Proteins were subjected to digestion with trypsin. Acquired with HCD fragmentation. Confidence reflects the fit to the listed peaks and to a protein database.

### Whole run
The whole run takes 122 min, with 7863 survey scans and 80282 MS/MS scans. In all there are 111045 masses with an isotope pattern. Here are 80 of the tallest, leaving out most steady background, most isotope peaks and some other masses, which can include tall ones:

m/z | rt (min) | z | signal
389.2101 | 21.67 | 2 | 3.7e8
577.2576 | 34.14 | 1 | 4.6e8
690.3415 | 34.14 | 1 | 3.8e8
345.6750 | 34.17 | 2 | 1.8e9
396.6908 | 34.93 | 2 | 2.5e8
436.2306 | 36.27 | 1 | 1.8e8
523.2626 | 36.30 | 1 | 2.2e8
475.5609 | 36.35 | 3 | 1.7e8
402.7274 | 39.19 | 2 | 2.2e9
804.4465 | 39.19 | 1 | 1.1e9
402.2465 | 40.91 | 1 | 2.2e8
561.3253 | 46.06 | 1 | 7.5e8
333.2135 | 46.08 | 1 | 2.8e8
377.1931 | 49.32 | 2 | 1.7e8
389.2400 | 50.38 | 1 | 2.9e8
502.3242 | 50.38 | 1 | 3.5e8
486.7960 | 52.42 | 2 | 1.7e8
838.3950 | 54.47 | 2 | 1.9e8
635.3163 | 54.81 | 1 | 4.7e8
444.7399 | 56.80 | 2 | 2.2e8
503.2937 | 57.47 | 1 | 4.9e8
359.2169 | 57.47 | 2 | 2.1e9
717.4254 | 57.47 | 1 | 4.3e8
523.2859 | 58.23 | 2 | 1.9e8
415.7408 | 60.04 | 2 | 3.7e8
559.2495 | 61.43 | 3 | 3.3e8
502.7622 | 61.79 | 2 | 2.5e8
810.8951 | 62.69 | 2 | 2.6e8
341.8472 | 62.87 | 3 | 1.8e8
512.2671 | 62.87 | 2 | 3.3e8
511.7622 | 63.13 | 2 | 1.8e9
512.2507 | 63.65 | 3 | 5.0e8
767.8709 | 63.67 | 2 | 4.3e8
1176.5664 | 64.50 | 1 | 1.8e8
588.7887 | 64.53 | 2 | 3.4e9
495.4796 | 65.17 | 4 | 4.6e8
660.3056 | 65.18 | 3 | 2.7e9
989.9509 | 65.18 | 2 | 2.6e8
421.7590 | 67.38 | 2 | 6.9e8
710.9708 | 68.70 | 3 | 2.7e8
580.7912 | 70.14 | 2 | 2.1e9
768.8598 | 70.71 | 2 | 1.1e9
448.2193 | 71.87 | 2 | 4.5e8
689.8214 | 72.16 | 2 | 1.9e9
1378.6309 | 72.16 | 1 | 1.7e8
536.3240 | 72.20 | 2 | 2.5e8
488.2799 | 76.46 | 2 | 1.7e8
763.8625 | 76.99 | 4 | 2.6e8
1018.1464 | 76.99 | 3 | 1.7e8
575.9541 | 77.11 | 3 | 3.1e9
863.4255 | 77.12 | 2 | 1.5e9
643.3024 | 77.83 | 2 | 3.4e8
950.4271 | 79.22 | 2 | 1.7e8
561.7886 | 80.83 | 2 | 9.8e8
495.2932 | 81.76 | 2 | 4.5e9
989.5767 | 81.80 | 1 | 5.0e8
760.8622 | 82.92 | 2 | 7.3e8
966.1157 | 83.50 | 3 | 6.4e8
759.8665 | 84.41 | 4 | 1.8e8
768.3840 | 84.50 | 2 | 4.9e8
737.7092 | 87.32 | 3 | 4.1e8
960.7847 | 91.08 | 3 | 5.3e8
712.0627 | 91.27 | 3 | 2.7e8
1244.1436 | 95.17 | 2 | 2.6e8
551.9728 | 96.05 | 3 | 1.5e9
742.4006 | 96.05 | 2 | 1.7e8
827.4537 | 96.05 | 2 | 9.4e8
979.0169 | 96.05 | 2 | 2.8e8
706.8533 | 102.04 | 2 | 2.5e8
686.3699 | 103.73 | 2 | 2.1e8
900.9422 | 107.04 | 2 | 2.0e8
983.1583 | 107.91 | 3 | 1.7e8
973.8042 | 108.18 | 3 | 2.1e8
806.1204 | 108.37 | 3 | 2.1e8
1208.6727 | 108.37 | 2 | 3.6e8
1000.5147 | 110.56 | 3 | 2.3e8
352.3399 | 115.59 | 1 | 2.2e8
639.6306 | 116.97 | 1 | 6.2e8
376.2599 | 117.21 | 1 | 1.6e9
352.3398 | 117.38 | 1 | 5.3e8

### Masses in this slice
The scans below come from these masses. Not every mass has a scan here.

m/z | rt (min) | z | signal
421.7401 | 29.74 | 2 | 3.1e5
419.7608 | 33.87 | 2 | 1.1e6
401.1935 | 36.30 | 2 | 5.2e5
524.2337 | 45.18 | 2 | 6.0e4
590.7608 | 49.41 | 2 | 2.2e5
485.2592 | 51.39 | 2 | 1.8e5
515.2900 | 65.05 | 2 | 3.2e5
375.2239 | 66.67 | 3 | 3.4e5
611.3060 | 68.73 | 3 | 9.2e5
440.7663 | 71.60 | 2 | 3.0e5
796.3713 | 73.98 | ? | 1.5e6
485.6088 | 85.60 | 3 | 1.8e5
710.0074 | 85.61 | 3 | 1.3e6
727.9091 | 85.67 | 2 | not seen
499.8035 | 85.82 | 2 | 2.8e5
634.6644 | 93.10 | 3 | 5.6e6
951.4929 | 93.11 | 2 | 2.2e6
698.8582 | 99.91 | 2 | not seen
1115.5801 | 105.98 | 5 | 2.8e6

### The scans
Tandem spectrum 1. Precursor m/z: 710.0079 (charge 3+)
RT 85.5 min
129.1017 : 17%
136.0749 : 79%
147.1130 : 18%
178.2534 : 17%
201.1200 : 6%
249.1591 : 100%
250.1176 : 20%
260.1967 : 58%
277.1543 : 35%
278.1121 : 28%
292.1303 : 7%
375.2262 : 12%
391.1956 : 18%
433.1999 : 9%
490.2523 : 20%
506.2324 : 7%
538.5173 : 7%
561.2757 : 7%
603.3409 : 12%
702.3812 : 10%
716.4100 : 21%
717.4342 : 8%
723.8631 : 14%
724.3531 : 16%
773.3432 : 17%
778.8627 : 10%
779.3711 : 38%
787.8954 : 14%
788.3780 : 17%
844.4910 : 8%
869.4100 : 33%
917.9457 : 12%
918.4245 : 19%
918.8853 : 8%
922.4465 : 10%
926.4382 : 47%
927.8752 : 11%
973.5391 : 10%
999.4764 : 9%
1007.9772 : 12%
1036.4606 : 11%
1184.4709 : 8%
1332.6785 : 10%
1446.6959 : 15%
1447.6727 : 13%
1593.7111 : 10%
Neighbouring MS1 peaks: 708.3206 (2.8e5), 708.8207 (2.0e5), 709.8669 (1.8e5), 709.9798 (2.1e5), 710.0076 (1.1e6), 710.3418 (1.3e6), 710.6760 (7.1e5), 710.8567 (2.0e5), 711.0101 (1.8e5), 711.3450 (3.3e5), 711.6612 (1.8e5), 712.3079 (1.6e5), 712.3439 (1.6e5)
Peak assignments:
147.1130  y1 +K
260.1967  y2 +L
375.2262  y3 +D
490.2523  y4 +D
603.3409  y5 +I
716.4100  y6 +L
973.5391  y8 +EK
1446.6959  y12
723.8631  y12²⁺
787.8954  y13²⁺ +Q
869.4100  y14²⁺ +Y
926.4382  y15²⁺ +N
1007.9772  y16²⁺ +Y
277.1543  b2 +LY
391.1956  b3 +N
129.1017  y1-H2O
778.8627  y13-H2O²⁺
779.3711  y13-NH3²⁺
249.1591  a2
250.1176  int(YN-CO)
278.1121  int(YN)
292.1303  int(YQ)
136.0749  imm. Y
Possible sequences:
1) LYNYQDDENEKLIDDLK	firm

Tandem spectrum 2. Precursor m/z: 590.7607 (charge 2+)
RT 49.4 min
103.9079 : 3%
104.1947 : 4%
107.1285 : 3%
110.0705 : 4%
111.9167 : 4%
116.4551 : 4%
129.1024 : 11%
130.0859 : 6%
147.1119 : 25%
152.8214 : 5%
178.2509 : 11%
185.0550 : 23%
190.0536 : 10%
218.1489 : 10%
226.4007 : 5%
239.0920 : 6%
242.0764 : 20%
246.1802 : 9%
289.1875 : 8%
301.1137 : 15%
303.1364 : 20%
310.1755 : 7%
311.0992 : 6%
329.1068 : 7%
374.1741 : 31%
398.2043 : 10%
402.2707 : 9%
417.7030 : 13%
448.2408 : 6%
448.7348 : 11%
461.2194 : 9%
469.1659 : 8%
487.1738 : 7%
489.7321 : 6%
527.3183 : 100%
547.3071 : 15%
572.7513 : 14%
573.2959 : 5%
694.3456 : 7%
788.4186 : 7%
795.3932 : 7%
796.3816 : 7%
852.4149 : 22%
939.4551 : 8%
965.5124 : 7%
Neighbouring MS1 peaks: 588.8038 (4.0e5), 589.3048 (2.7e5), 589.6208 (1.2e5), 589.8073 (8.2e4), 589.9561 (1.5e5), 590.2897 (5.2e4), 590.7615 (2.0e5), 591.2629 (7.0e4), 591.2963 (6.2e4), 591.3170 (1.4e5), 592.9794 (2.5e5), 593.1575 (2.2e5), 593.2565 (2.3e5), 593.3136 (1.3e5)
Peak assignments:
147.1119  y1 +K
246.1802  y2 +V
547.3071  y5 +SDV
694.3456  y6 +M[Oxidation]
795.3932  y7 +T
398.2043  y7²⁺
852.4149  y8 +G
939.4551  y9 +S
185.0550  b2 +SN[Ammonia-loss]
242.0764  b3 +G
329.1068  b4 +S
487.1738  b6 +GT
129.1024  y1-H2O
130.0859  y1-NH3
417.7030  y8-H2O²⁺
461.2194  y9-H2O²⁺
489.7321  y10-H2O²⁺
311.0992  b4-H2O
469.1659  b6-H2O
301.1137  a4
Possible sequences:
1) SN[Ammonia-loss]GSGTM[Oxidation]SDVVK	fair

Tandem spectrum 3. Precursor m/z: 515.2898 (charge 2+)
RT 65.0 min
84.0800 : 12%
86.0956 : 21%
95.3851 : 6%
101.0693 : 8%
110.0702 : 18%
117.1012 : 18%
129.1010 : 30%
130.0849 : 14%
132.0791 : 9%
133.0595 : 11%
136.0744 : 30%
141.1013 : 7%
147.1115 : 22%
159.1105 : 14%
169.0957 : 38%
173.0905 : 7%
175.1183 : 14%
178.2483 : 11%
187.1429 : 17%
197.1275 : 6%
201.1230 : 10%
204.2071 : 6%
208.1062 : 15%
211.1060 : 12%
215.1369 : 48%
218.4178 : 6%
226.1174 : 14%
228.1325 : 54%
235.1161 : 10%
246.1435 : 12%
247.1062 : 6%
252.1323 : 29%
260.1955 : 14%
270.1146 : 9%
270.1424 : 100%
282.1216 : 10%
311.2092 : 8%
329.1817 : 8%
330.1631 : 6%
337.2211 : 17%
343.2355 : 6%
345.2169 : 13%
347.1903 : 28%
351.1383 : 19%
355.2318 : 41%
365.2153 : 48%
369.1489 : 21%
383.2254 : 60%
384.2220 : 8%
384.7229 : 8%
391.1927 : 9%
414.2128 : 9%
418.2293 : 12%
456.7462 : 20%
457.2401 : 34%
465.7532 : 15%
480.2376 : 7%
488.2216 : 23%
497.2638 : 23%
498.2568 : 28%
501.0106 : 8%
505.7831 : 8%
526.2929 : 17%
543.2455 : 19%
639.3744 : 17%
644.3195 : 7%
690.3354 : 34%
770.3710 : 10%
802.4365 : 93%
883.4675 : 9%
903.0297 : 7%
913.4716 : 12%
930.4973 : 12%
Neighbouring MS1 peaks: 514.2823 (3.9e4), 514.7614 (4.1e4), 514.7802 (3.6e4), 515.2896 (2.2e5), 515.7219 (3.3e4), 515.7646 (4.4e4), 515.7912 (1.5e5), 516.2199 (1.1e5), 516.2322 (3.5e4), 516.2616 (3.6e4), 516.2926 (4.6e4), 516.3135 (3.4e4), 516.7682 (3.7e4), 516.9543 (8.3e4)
Peak assignments:
147.1115  y1 +K
260.1955  y2 +I
526.2929  y4 +HE
639.3744  y5 +L
802.4365  y6 +Y
930.4973  y7 +Q
465.7532  y7²⁺
228.1325  b2 +VQ
391.1927  b3 +Y
770.3710  b6 +LHE
883.4675  b7 +I
129.1010  y1-H2O
130.0849  y1-NH3
913.4716  y7-NH3
456.7462  y7-H2O²⁺
457.2401  y7-NH3²⁺
211.1060  b2-NH3
414.2128  int(YLH)
84.0800  imm. K-NH3
86.0956  imm. L/I
101.0693  imm. Q
110.0702  imm. H
136.0744  imm. Y
Possible sequences:
1) VQYLHEIK	firm

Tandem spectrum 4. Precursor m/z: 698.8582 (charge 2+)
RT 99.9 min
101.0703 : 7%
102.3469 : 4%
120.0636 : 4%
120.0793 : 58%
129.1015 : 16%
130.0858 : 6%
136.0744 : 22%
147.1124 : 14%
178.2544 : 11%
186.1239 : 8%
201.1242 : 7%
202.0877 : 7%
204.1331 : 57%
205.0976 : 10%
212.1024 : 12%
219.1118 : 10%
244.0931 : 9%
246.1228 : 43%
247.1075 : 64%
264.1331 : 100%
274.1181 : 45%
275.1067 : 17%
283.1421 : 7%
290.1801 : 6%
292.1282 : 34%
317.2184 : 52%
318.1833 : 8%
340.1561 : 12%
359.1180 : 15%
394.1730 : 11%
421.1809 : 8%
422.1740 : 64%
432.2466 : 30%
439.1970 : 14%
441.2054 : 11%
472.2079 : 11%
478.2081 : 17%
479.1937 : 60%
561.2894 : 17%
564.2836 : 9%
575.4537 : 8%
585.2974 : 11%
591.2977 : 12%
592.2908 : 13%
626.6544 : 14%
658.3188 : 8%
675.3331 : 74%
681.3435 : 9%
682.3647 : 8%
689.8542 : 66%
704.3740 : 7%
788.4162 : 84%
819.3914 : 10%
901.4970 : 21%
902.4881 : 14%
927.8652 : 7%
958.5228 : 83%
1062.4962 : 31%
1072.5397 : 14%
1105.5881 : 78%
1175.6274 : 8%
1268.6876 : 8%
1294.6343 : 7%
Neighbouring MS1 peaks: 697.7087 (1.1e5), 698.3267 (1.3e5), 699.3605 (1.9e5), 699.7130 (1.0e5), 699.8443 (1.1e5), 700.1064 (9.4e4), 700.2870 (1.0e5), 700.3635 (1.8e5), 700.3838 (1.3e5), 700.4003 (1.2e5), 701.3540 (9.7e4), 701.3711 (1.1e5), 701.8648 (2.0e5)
Peak assignments:
147.1124  y1 +K
204.1331  y2 +G
317.2184  y3 +L
432.2466  y4 +D
561.2894  y5 +E
675.3331  y6 +N
788.4162  y7 +L
901.4970  y8 +L
958.5228  y9 +G
1105.5881  y10 +F
292.1282  b2 +QY
439.1970  b3 +F
129.1015  y1-H2O
130.0858  y1-NH3
186.1239  y2-H2O
274.1181  b2-H2O
275.1067  b2-NH3
421.1809  b3-H2O
422.1740  b3-NH3
478.2081  b4-H2O
479.1937  b4-NH3
591.2977  b5-H2O
704.3740  b6-H2O
819.3914  b7-NH3
1062.4962  b9-H2O
101.0703  a1
264.1331  a2
689.8542  prec-H2O²⁺
205.0976  int(FG)
244.0931  int(NE)
318.1833  int(FGL)
359.1180  int(NED)
120.0793  imm. F
136.0744  imm. Y
Possible sequences:
1) QYFGLLNEDLGK	firm

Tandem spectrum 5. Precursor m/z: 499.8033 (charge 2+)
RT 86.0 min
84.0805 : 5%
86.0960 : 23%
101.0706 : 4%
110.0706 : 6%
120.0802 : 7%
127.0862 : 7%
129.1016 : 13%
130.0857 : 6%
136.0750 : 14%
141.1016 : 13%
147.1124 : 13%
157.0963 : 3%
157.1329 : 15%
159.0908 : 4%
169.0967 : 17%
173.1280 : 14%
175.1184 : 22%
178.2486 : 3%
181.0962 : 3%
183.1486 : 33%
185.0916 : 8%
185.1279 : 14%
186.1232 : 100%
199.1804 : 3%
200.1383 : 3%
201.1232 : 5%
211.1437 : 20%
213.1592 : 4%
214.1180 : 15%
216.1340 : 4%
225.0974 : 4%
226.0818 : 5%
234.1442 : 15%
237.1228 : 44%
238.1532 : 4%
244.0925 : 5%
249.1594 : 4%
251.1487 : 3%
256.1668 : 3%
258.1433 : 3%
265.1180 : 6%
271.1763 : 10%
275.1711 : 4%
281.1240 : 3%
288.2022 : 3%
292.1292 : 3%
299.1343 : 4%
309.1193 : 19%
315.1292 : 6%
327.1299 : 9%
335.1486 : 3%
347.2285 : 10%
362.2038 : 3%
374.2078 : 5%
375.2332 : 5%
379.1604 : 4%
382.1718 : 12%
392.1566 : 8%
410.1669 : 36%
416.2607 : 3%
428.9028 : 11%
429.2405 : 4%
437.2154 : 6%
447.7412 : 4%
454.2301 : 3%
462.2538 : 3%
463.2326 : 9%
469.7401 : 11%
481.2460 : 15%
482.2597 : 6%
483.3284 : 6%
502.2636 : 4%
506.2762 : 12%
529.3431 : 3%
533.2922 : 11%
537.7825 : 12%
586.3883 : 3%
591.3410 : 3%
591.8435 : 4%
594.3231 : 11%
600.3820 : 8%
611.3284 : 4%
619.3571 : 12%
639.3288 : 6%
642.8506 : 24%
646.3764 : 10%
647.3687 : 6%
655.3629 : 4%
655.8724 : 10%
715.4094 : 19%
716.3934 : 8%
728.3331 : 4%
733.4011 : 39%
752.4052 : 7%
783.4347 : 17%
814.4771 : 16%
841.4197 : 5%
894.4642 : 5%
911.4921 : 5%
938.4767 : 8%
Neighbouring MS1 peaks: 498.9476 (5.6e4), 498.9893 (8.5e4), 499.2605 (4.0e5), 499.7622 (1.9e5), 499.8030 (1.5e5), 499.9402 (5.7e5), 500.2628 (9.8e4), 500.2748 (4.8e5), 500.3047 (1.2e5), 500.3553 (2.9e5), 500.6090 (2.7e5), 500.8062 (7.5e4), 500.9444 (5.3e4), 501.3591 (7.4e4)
Peak assignments:
175.1184  y1 +R
288.2022  y2 +L
416.2607  y3 +Q
529.3431  y4 +I
600.3820  y5 +A
715.4094  y6 +D
814.4771  y7 +V
185.1279  b2 +AL
271.1763  y2-NH3
157.1329  a2
86.0960  imm. L/I
101.0706  imm. Q
Possible sequences:
1) ALVDAIQLR	good
Another precursor seems to contribute: TYNLMSLR [z=2] - b2 265.1180, y3 375.2332, b3 379.1604, y4 506.2762, y5 619.3571, y6 733.4011

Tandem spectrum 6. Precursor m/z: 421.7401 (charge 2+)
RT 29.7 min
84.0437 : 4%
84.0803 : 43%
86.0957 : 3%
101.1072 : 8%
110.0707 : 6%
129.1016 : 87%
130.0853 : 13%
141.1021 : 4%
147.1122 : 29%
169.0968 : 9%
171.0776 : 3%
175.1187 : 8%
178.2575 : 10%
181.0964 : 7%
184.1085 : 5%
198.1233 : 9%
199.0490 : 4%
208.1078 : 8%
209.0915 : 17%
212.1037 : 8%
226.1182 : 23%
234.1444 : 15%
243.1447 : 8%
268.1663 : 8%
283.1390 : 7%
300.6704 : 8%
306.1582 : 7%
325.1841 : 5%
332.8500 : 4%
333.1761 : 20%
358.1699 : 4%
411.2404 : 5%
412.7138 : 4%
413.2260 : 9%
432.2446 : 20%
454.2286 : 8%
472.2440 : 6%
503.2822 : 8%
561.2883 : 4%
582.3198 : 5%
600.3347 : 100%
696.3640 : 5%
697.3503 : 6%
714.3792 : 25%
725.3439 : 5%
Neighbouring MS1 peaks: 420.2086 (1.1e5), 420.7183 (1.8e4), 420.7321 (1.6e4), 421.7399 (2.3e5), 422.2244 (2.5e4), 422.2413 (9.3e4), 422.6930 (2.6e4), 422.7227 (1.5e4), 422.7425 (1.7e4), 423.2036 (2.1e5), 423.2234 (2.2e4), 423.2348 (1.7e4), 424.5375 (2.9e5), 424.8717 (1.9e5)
Peak assignments:
147.1122  y1 +K
333.1761  y3 +GE
432.2446  y4 +V
503.2822  y5 +A
600.3347  y6 +P
300.6704  y6²⁺
714.3792  y7 +N
243.1447  b2 +KN
696.3640  b7
129.1016  y1-H2O
130.0853  y1-NH3
582.3198  y6-H2O
697.3503  y7-NH3
226.1182  b2-NH3
101.1072  a1
413.2260  prec-NH3²⁺
141.1021  int(PA-CO)
169.0968  int(PA)
184.1085  int(NP-CO)
212.1037  int(NP)
268.1663  int(PAV)
283.1390  int(NPA)
325.1841  int(PAVG)
454.2286  int(PAVGE)
84.0437  imm. E-H2O
84.0803  imm. K-NH3
Possible sequences:
1) KNPAVGEK	firm

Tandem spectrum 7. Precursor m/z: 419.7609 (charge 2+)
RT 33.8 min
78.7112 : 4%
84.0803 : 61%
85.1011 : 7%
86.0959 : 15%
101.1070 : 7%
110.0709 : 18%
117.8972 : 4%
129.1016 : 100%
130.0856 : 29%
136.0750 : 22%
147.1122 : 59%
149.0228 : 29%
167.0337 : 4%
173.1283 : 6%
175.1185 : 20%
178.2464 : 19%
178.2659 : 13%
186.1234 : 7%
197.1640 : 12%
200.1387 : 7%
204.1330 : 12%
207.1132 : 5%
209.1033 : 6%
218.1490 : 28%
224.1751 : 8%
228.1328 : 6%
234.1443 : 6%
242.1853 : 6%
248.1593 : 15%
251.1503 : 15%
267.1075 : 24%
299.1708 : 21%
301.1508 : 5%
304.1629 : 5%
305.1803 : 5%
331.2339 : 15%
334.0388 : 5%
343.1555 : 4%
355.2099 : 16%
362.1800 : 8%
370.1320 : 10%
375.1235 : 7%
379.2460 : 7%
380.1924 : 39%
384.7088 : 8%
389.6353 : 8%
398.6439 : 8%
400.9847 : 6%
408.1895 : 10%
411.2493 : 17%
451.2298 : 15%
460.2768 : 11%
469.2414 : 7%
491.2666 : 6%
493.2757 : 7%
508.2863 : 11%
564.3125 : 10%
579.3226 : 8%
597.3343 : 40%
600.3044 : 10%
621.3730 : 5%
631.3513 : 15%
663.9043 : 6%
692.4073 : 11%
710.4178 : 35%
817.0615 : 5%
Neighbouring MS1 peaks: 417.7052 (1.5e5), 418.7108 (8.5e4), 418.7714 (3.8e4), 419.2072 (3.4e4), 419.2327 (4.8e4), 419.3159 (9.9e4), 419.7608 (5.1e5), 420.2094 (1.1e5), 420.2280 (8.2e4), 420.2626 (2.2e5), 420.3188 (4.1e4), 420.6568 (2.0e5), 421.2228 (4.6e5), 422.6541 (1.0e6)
Peak assignments:
147.1122  y1 +K
218.1490  y2 +A
331.2339  y3 +I
460.2768  y4 +E
597.3343  y5 +H
299.1708  y5²⁺
710.4178  y6 +L
242.1853  b2 +KL
379.2460  b3 +H
508.2863  b4 +E
621.3730  b5 +I
692.4073  b6 +A
129.1016  y1-H2O
130.0856  y1-NH3
200.1387  y2-H2O
579.3226  y5-H2O
224.1751  b2-H2O
491.2666  b4-NH3
101.1070  a1
411.2493  prec-NH3²⁺
362.1800  int(LHE-H2O)
380.1924  int(LHE)
451.2298  int(HEIA)
493.2757  int(LHEI)
84.0803  imm. K-NH3
86.0959  imm. L/I
110.0709  imm. H
Possible sequences:
1) KLHEIAK	firm

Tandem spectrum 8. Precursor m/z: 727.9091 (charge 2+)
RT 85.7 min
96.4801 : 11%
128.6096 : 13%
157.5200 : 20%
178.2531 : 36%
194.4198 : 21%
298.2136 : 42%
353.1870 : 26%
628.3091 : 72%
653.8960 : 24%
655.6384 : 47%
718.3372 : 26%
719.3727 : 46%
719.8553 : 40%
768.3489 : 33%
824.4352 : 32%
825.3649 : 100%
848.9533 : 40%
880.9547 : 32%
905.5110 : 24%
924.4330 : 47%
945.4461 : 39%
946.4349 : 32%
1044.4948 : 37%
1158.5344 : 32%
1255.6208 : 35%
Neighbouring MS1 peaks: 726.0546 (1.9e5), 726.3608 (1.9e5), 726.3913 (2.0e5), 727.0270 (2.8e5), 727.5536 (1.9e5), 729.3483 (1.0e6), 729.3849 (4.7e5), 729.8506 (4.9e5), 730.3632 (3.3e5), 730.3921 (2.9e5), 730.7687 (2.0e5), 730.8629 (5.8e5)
Peak assignments:
718.3372  y5
945.4461  y7 +NL
298.2136  b3 +AIL
Possible sequences:
1) AILLVNLHEYNR	good

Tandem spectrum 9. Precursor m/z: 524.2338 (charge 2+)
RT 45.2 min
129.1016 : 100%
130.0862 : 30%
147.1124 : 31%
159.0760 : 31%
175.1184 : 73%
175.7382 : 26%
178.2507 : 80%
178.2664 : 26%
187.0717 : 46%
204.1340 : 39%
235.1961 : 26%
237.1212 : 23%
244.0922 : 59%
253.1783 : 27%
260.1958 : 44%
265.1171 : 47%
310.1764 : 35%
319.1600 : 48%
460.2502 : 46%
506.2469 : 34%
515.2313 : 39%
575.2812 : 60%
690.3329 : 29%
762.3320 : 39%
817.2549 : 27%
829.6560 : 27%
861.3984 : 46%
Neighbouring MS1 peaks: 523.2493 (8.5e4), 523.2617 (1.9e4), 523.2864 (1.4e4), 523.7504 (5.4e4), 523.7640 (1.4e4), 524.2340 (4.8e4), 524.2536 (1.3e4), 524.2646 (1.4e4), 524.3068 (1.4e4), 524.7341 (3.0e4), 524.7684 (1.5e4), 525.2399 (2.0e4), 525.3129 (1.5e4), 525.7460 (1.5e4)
Peak assignments:
147.1124  y1 +K
204.1340  y2 +G
319.1600  y3 +D
690.3329  y6 +EEL
861.3984  y8 +GN
187.0717  b2 +AD
244.0922  b3 +G
129.1016  y1-H2O
130.0862  y1-NH3
159.0760  a2
515.2313  prec-H2O²⁺
Possible sequences:
1) ADGNEELDGK	firm

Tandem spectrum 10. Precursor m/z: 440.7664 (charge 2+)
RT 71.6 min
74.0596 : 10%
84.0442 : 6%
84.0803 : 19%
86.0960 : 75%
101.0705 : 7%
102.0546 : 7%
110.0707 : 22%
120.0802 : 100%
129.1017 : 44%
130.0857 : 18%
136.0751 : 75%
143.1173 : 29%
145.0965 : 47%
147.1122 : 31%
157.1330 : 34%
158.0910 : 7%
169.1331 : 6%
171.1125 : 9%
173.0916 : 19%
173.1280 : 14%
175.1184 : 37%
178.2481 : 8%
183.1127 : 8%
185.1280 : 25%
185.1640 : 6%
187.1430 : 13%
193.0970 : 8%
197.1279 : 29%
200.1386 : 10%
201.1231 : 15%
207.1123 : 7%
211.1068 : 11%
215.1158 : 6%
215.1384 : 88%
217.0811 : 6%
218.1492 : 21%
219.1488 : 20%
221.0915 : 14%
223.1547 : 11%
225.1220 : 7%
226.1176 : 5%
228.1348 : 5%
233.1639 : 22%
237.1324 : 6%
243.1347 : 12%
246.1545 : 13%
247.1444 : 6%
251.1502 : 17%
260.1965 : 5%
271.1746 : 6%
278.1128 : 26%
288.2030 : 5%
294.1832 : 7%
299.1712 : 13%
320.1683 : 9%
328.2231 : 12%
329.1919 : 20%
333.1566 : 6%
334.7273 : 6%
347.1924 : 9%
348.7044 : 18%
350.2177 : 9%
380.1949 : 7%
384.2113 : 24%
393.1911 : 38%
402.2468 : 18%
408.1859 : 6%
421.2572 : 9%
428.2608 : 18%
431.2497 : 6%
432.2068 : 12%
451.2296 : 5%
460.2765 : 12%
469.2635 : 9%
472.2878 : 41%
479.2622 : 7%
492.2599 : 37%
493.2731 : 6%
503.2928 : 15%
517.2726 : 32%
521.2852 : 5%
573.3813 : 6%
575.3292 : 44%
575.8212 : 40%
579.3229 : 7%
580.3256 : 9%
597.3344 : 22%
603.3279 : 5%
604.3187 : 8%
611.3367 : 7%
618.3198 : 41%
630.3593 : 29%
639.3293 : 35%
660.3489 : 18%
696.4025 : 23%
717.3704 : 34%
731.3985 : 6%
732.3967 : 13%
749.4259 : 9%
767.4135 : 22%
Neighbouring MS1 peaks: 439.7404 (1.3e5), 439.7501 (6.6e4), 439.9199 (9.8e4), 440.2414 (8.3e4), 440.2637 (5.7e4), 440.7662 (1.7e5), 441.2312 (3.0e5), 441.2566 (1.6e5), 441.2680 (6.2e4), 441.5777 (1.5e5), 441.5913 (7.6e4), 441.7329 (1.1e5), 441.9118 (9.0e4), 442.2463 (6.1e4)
Peak assignments:
147.1122  y1 +K
218.1492  y2 +A
460.2765  y4 +EI
597.3344  y5 +H
299.1712  y5²⁺
421.2572  b3 +K[Acetyl]LH
129.1017  y1-H2O
130.0857  y1-NH3
200.1386  y2-H2O
201.1231  y2-NH3
579.3229  y5-H2O
143.1173  a1
84.0442  imm. E-H2O
84.0803  imm. K-NH3
86.0960  imm. L/I
102.0546  imm. E
110.0707  imm. H
Possible sequences:
1) K[Acetyl]LHEIAK	tentative
2) [Acetyl]-KLHEIAK	speculative
Too few site-determining ions to place the modification firmly.

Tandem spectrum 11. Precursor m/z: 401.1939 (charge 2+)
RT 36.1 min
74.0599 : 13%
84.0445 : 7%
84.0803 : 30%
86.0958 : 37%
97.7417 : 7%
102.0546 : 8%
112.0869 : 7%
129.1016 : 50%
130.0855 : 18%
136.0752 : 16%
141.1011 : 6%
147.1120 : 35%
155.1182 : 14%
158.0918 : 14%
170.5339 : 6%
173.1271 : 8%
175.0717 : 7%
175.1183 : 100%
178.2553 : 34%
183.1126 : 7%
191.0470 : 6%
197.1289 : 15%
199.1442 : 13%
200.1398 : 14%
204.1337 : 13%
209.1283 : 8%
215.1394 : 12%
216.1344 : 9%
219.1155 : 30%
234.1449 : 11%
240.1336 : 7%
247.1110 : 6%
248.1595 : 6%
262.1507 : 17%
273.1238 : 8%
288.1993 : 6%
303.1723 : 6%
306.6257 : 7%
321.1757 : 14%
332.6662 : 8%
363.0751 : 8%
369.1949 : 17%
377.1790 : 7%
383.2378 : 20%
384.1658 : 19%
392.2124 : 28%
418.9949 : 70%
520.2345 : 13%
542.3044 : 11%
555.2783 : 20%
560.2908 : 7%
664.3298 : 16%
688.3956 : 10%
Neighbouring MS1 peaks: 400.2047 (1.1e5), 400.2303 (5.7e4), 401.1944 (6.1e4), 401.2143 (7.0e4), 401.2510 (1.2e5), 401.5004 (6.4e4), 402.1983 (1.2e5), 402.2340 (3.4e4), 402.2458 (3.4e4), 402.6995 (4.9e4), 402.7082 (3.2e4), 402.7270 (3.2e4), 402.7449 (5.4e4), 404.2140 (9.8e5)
Peak assignments:
147.1120  y1 +K
234.1449  y2 +S
321.1757  y3 +S
392.2124  y4 +A
555.2783  y5 +Y
247.1110  b2 +M[Oxidation]V
129.1016  y1-H2O
130.0855  y1-NH3
216.1344  y2-H2O
183.1126  b2-CH4SO
219.1155  a2
369.1949  prec-CH4SO²⁺
84.0803  imm. K-NH3
136.0752  imm. Y
Possible sequences:
1) M[Oxidation]VYASSK	good

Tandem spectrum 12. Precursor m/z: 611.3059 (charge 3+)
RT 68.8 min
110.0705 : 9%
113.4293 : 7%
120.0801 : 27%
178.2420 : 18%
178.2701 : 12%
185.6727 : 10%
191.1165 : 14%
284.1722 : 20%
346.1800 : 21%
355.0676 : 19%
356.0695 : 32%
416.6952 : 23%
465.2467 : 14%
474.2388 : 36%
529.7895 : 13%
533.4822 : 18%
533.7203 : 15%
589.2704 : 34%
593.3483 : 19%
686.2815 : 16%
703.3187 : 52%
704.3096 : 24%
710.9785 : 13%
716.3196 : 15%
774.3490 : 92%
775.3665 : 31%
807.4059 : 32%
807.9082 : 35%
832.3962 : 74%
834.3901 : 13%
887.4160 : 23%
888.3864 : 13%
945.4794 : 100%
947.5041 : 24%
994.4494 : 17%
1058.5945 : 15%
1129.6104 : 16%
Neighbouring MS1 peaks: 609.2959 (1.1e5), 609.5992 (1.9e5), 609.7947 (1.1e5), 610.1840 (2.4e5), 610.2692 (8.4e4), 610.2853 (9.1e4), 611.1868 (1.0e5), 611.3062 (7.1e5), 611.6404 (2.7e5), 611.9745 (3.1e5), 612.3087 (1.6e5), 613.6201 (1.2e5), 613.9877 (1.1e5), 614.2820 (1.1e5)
Peak assignments:
346.1800  y3 +GNR
474.2388  y4 +Q
589.2704  y5 +D
703.3187  y6 +N
774.3490  y7 +A
887.4160  y8 +I
807.4059  y14²⁺
832.3962  b7
416.6952  b7²⁺
945.4794  b8 +I
529.7895  b9²⁺ +I
1129.6104  b10 +A
686.2815  y6-NH3
191.1165  a2
120.0801  imm. F
807.9082  y14²⁺ isotope
Possible sequences:
1) FANDRVEIIANDQGNR	firm

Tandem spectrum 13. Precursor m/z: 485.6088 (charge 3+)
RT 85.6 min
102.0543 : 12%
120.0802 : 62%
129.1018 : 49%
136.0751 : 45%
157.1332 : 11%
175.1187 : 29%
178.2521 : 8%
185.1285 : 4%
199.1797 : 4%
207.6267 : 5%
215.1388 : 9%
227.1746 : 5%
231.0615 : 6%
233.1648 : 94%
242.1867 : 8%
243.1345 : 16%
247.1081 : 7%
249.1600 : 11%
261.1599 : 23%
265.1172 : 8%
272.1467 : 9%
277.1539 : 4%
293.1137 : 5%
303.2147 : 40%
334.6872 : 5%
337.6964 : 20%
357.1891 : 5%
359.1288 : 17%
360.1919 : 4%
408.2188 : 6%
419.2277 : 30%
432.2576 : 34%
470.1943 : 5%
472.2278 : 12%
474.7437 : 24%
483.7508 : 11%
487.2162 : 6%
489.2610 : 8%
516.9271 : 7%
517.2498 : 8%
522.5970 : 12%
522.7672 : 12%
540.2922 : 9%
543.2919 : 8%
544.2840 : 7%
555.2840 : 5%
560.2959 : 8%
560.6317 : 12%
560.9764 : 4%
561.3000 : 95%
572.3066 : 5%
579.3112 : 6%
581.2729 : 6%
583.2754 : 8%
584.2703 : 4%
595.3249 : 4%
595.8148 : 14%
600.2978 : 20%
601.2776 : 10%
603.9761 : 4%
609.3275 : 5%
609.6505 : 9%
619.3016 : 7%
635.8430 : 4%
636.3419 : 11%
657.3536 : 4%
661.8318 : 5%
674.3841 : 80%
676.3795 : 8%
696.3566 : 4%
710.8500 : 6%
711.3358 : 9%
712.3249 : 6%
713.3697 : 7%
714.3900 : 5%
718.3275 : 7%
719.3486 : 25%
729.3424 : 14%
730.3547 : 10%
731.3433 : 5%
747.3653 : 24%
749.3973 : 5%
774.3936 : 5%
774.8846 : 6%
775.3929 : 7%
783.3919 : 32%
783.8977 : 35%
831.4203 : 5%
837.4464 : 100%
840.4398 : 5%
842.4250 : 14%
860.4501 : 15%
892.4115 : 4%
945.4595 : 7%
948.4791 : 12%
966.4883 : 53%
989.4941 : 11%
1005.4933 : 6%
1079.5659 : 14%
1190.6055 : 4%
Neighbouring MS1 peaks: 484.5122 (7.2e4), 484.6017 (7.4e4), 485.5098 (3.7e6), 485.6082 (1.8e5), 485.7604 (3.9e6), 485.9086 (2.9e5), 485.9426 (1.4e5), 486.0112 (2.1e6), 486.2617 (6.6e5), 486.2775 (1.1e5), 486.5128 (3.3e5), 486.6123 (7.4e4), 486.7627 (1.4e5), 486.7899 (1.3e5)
Peak assignments:
175.1187  y1 +R
581.2729  y4 +EYN
718.3275  y5 +H
831.4203  y6 +L
945.4595  y7 +N
522.7672  y8²⁺ +V
579.3112  y9²⁺ +L
635.8430  y10²⁺ +L
185.1285  b2 +AI
157.1332  a2
102.0543  imm. E
136.0751  imm. Y
Possible sequences:
1) AILLVNLHEYNR	good

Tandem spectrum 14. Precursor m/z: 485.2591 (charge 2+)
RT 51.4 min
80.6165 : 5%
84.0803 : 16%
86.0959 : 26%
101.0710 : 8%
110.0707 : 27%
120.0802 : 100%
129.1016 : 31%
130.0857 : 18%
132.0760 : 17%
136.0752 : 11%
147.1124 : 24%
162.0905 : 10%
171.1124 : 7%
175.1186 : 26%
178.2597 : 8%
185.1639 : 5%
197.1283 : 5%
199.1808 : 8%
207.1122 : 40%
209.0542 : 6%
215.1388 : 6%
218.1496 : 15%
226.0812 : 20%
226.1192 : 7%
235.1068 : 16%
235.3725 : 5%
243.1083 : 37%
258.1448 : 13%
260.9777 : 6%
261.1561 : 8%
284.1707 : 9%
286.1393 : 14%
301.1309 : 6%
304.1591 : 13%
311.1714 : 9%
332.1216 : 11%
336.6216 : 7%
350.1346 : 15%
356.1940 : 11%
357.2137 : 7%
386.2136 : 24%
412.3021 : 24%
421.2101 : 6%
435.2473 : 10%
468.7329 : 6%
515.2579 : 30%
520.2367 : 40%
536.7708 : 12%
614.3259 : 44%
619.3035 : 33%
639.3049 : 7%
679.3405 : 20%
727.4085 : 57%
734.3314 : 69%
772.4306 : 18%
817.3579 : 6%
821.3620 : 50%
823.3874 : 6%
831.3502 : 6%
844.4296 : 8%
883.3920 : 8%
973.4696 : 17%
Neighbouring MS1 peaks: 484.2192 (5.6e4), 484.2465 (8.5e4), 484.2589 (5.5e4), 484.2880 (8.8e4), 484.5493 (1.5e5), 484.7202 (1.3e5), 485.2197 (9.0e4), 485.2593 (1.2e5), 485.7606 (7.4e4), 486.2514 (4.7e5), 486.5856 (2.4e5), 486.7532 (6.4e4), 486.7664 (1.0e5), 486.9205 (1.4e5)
Peak assignments:
175.1186  y1 +R
386.2136  y3 +PN
515.2579  y4 +E
614.3259  y5 +V
727.4085  y6 +L
243.1083  b2 +NQ
356.1940  b3 +L
226.0812  b2-NH3
86.0959  imm. L/I
101.0710  imm. Q
Possible sequences:
1) NQLVEPNR	firm

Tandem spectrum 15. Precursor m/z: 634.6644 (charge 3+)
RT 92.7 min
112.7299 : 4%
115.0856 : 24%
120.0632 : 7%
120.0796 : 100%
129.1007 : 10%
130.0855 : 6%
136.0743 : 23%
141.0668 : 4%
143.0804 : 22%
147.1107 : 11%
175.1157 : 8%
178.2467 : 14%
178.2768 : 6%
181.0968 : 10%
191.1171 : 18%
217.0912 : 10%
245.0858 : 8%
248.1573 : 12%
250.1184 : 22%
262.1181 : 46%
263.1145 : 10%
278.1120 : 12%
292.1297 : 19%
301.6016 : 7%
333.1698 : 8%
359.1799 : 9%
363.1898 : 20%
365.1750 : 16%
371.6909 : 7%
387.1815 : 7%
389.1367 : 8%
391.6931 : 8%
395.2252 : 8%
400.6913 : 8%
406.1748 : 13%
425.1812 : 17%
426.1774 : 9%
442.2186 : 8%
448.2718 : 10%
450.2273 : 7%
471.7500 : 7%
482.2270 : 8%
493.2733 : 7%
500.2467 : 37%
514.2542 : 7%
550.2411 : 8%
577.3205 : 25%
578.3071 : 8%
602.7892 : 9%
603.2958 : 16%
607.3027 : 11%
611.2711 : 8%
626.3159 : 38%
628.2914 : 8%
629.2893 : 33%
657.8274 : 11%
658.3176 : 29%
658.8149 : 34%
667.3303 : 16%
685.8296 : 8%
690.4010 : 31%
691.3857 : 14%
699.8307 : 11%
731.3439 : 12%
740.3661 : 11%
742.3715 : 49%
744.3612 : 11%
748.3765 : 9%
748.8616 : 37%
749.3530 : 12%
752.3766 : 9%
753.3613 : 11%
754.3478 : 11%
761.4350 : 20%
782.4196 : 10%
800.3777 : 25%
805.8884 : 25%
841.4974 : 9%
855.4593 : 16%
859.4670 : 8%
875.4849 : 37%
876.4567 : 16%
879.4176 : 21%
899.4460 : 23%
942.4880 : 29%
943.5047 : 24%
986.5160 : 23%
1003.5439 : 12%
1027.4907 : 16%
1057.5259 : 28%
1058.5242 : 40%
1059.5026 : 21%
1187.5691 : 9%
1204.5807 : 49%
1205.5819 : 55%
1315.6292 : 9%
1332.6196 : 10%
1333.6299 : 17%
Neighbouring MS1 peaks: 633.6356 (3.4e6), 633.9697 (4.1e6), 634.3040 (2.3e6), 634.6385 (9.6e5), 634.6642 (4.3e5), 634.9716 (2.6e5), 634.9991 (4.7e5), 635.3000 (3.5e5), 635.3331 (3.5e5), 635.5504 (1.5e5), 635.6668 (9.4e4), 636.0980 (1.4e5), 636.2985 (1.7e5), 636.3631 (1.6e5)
Peak assignments:
147.1107  y1 +K
248.1573  y2 +T
448.2718  y4 +SI
577.3205  y5 +E
690.4010  y6 +I
761.4350  y7 +A
875.4849  y8 +N
1003.5439  y9 +Q
628.2914  b5
365.1750  b6²⁺ +T
800.3777  b7 +A
400.6913  b7²⁺
899.4460  b8 +V
450.2273  b8²⁺
1027.4907  b9 +Q
514.2542  b9²⁺
129.1007  y1-H2O
130.0855  y1-NH3
986.5160  y9-NH3
493.2733  y9-H2O²⁺
391.6931  b7-H2O²⁺
120.0796  imm. F
Possible sequences:
1) FPM[Oxidation]HVTAVQNAIESITK	firm

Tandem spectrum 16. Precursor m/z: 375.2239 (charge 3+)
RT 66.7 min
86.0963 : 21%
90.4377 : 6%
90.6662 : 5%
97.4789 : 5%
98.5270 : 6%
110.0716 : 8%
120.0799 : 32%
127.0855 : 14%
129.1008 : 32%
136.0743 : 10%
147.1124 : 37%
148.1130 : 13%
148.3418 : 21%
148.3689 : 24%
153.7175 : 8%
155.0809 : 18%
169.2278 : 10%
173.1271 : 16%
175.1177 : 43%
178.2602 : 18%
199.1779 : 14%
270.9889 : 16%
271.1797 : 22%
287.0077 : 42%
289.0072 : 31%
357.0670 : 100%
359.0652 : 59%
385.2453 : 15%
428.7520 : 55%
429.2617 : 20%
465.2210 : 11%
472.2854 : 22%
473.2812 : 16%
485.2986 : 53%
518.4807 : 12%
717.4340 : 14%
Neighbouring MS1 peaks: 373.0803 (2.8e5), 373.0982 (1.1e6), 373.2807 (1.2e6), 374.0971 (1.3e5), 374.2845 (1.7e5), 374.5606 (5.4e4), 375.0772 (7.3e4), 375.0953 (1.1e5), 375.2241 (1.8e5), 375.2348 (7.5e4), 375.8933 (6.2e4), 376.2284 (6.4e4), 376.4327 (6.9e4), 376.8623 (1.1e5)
Peak assignments:
175.1177  y1 +R
271.1797  y4²⁺ +RPI
428.7520  y7²⁺ +SID
485.2986  y8²⁺ +I
155.0809  b2 +GP
127.0855  a2
86.0963  imm. L/I
Possible sequences:
1) GPISIDRPIR	fair

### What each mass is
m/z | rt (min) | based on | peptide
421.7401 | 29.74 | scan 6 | KNPAVGEK
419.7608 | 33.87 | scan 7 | KLHEIAK
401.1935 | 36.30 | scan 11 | M[Oxidation]VYASSK
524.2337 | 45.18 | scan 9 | ADGNEELDGK
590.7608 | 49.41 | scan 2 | SN[Ammonia-loss]GSGTM[Oxidation]SDVVK (uncertain)
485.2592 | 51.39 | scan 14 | NQLVEPNR
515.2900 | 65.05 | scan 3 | VQYLHEIK
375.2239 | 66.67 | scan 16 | GPISIDRPIR (uncertain)
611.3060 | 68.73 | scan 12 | FANDRVEIIANDQGNR
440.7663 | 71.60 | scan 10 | K[Acetyl]LHEIAK (only a guess)
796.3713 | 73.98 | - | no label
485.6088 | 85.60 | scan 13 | AILLVNLHEYNR
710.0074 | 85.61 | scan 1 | LYNYQDDENEKLIDDLK
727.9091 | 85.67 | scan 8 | AILLVNLHEYNR
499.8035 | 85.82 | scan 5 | ALVDAIQLR
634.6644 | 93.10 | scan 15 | FPM[Oxidation]HVTAVQNAIESITK
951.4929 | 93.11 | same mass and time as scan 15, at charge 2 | FPM[Oxidation]HVTAVQNAIESITK
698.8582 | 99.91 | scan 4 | QYFGLLNEDLGK
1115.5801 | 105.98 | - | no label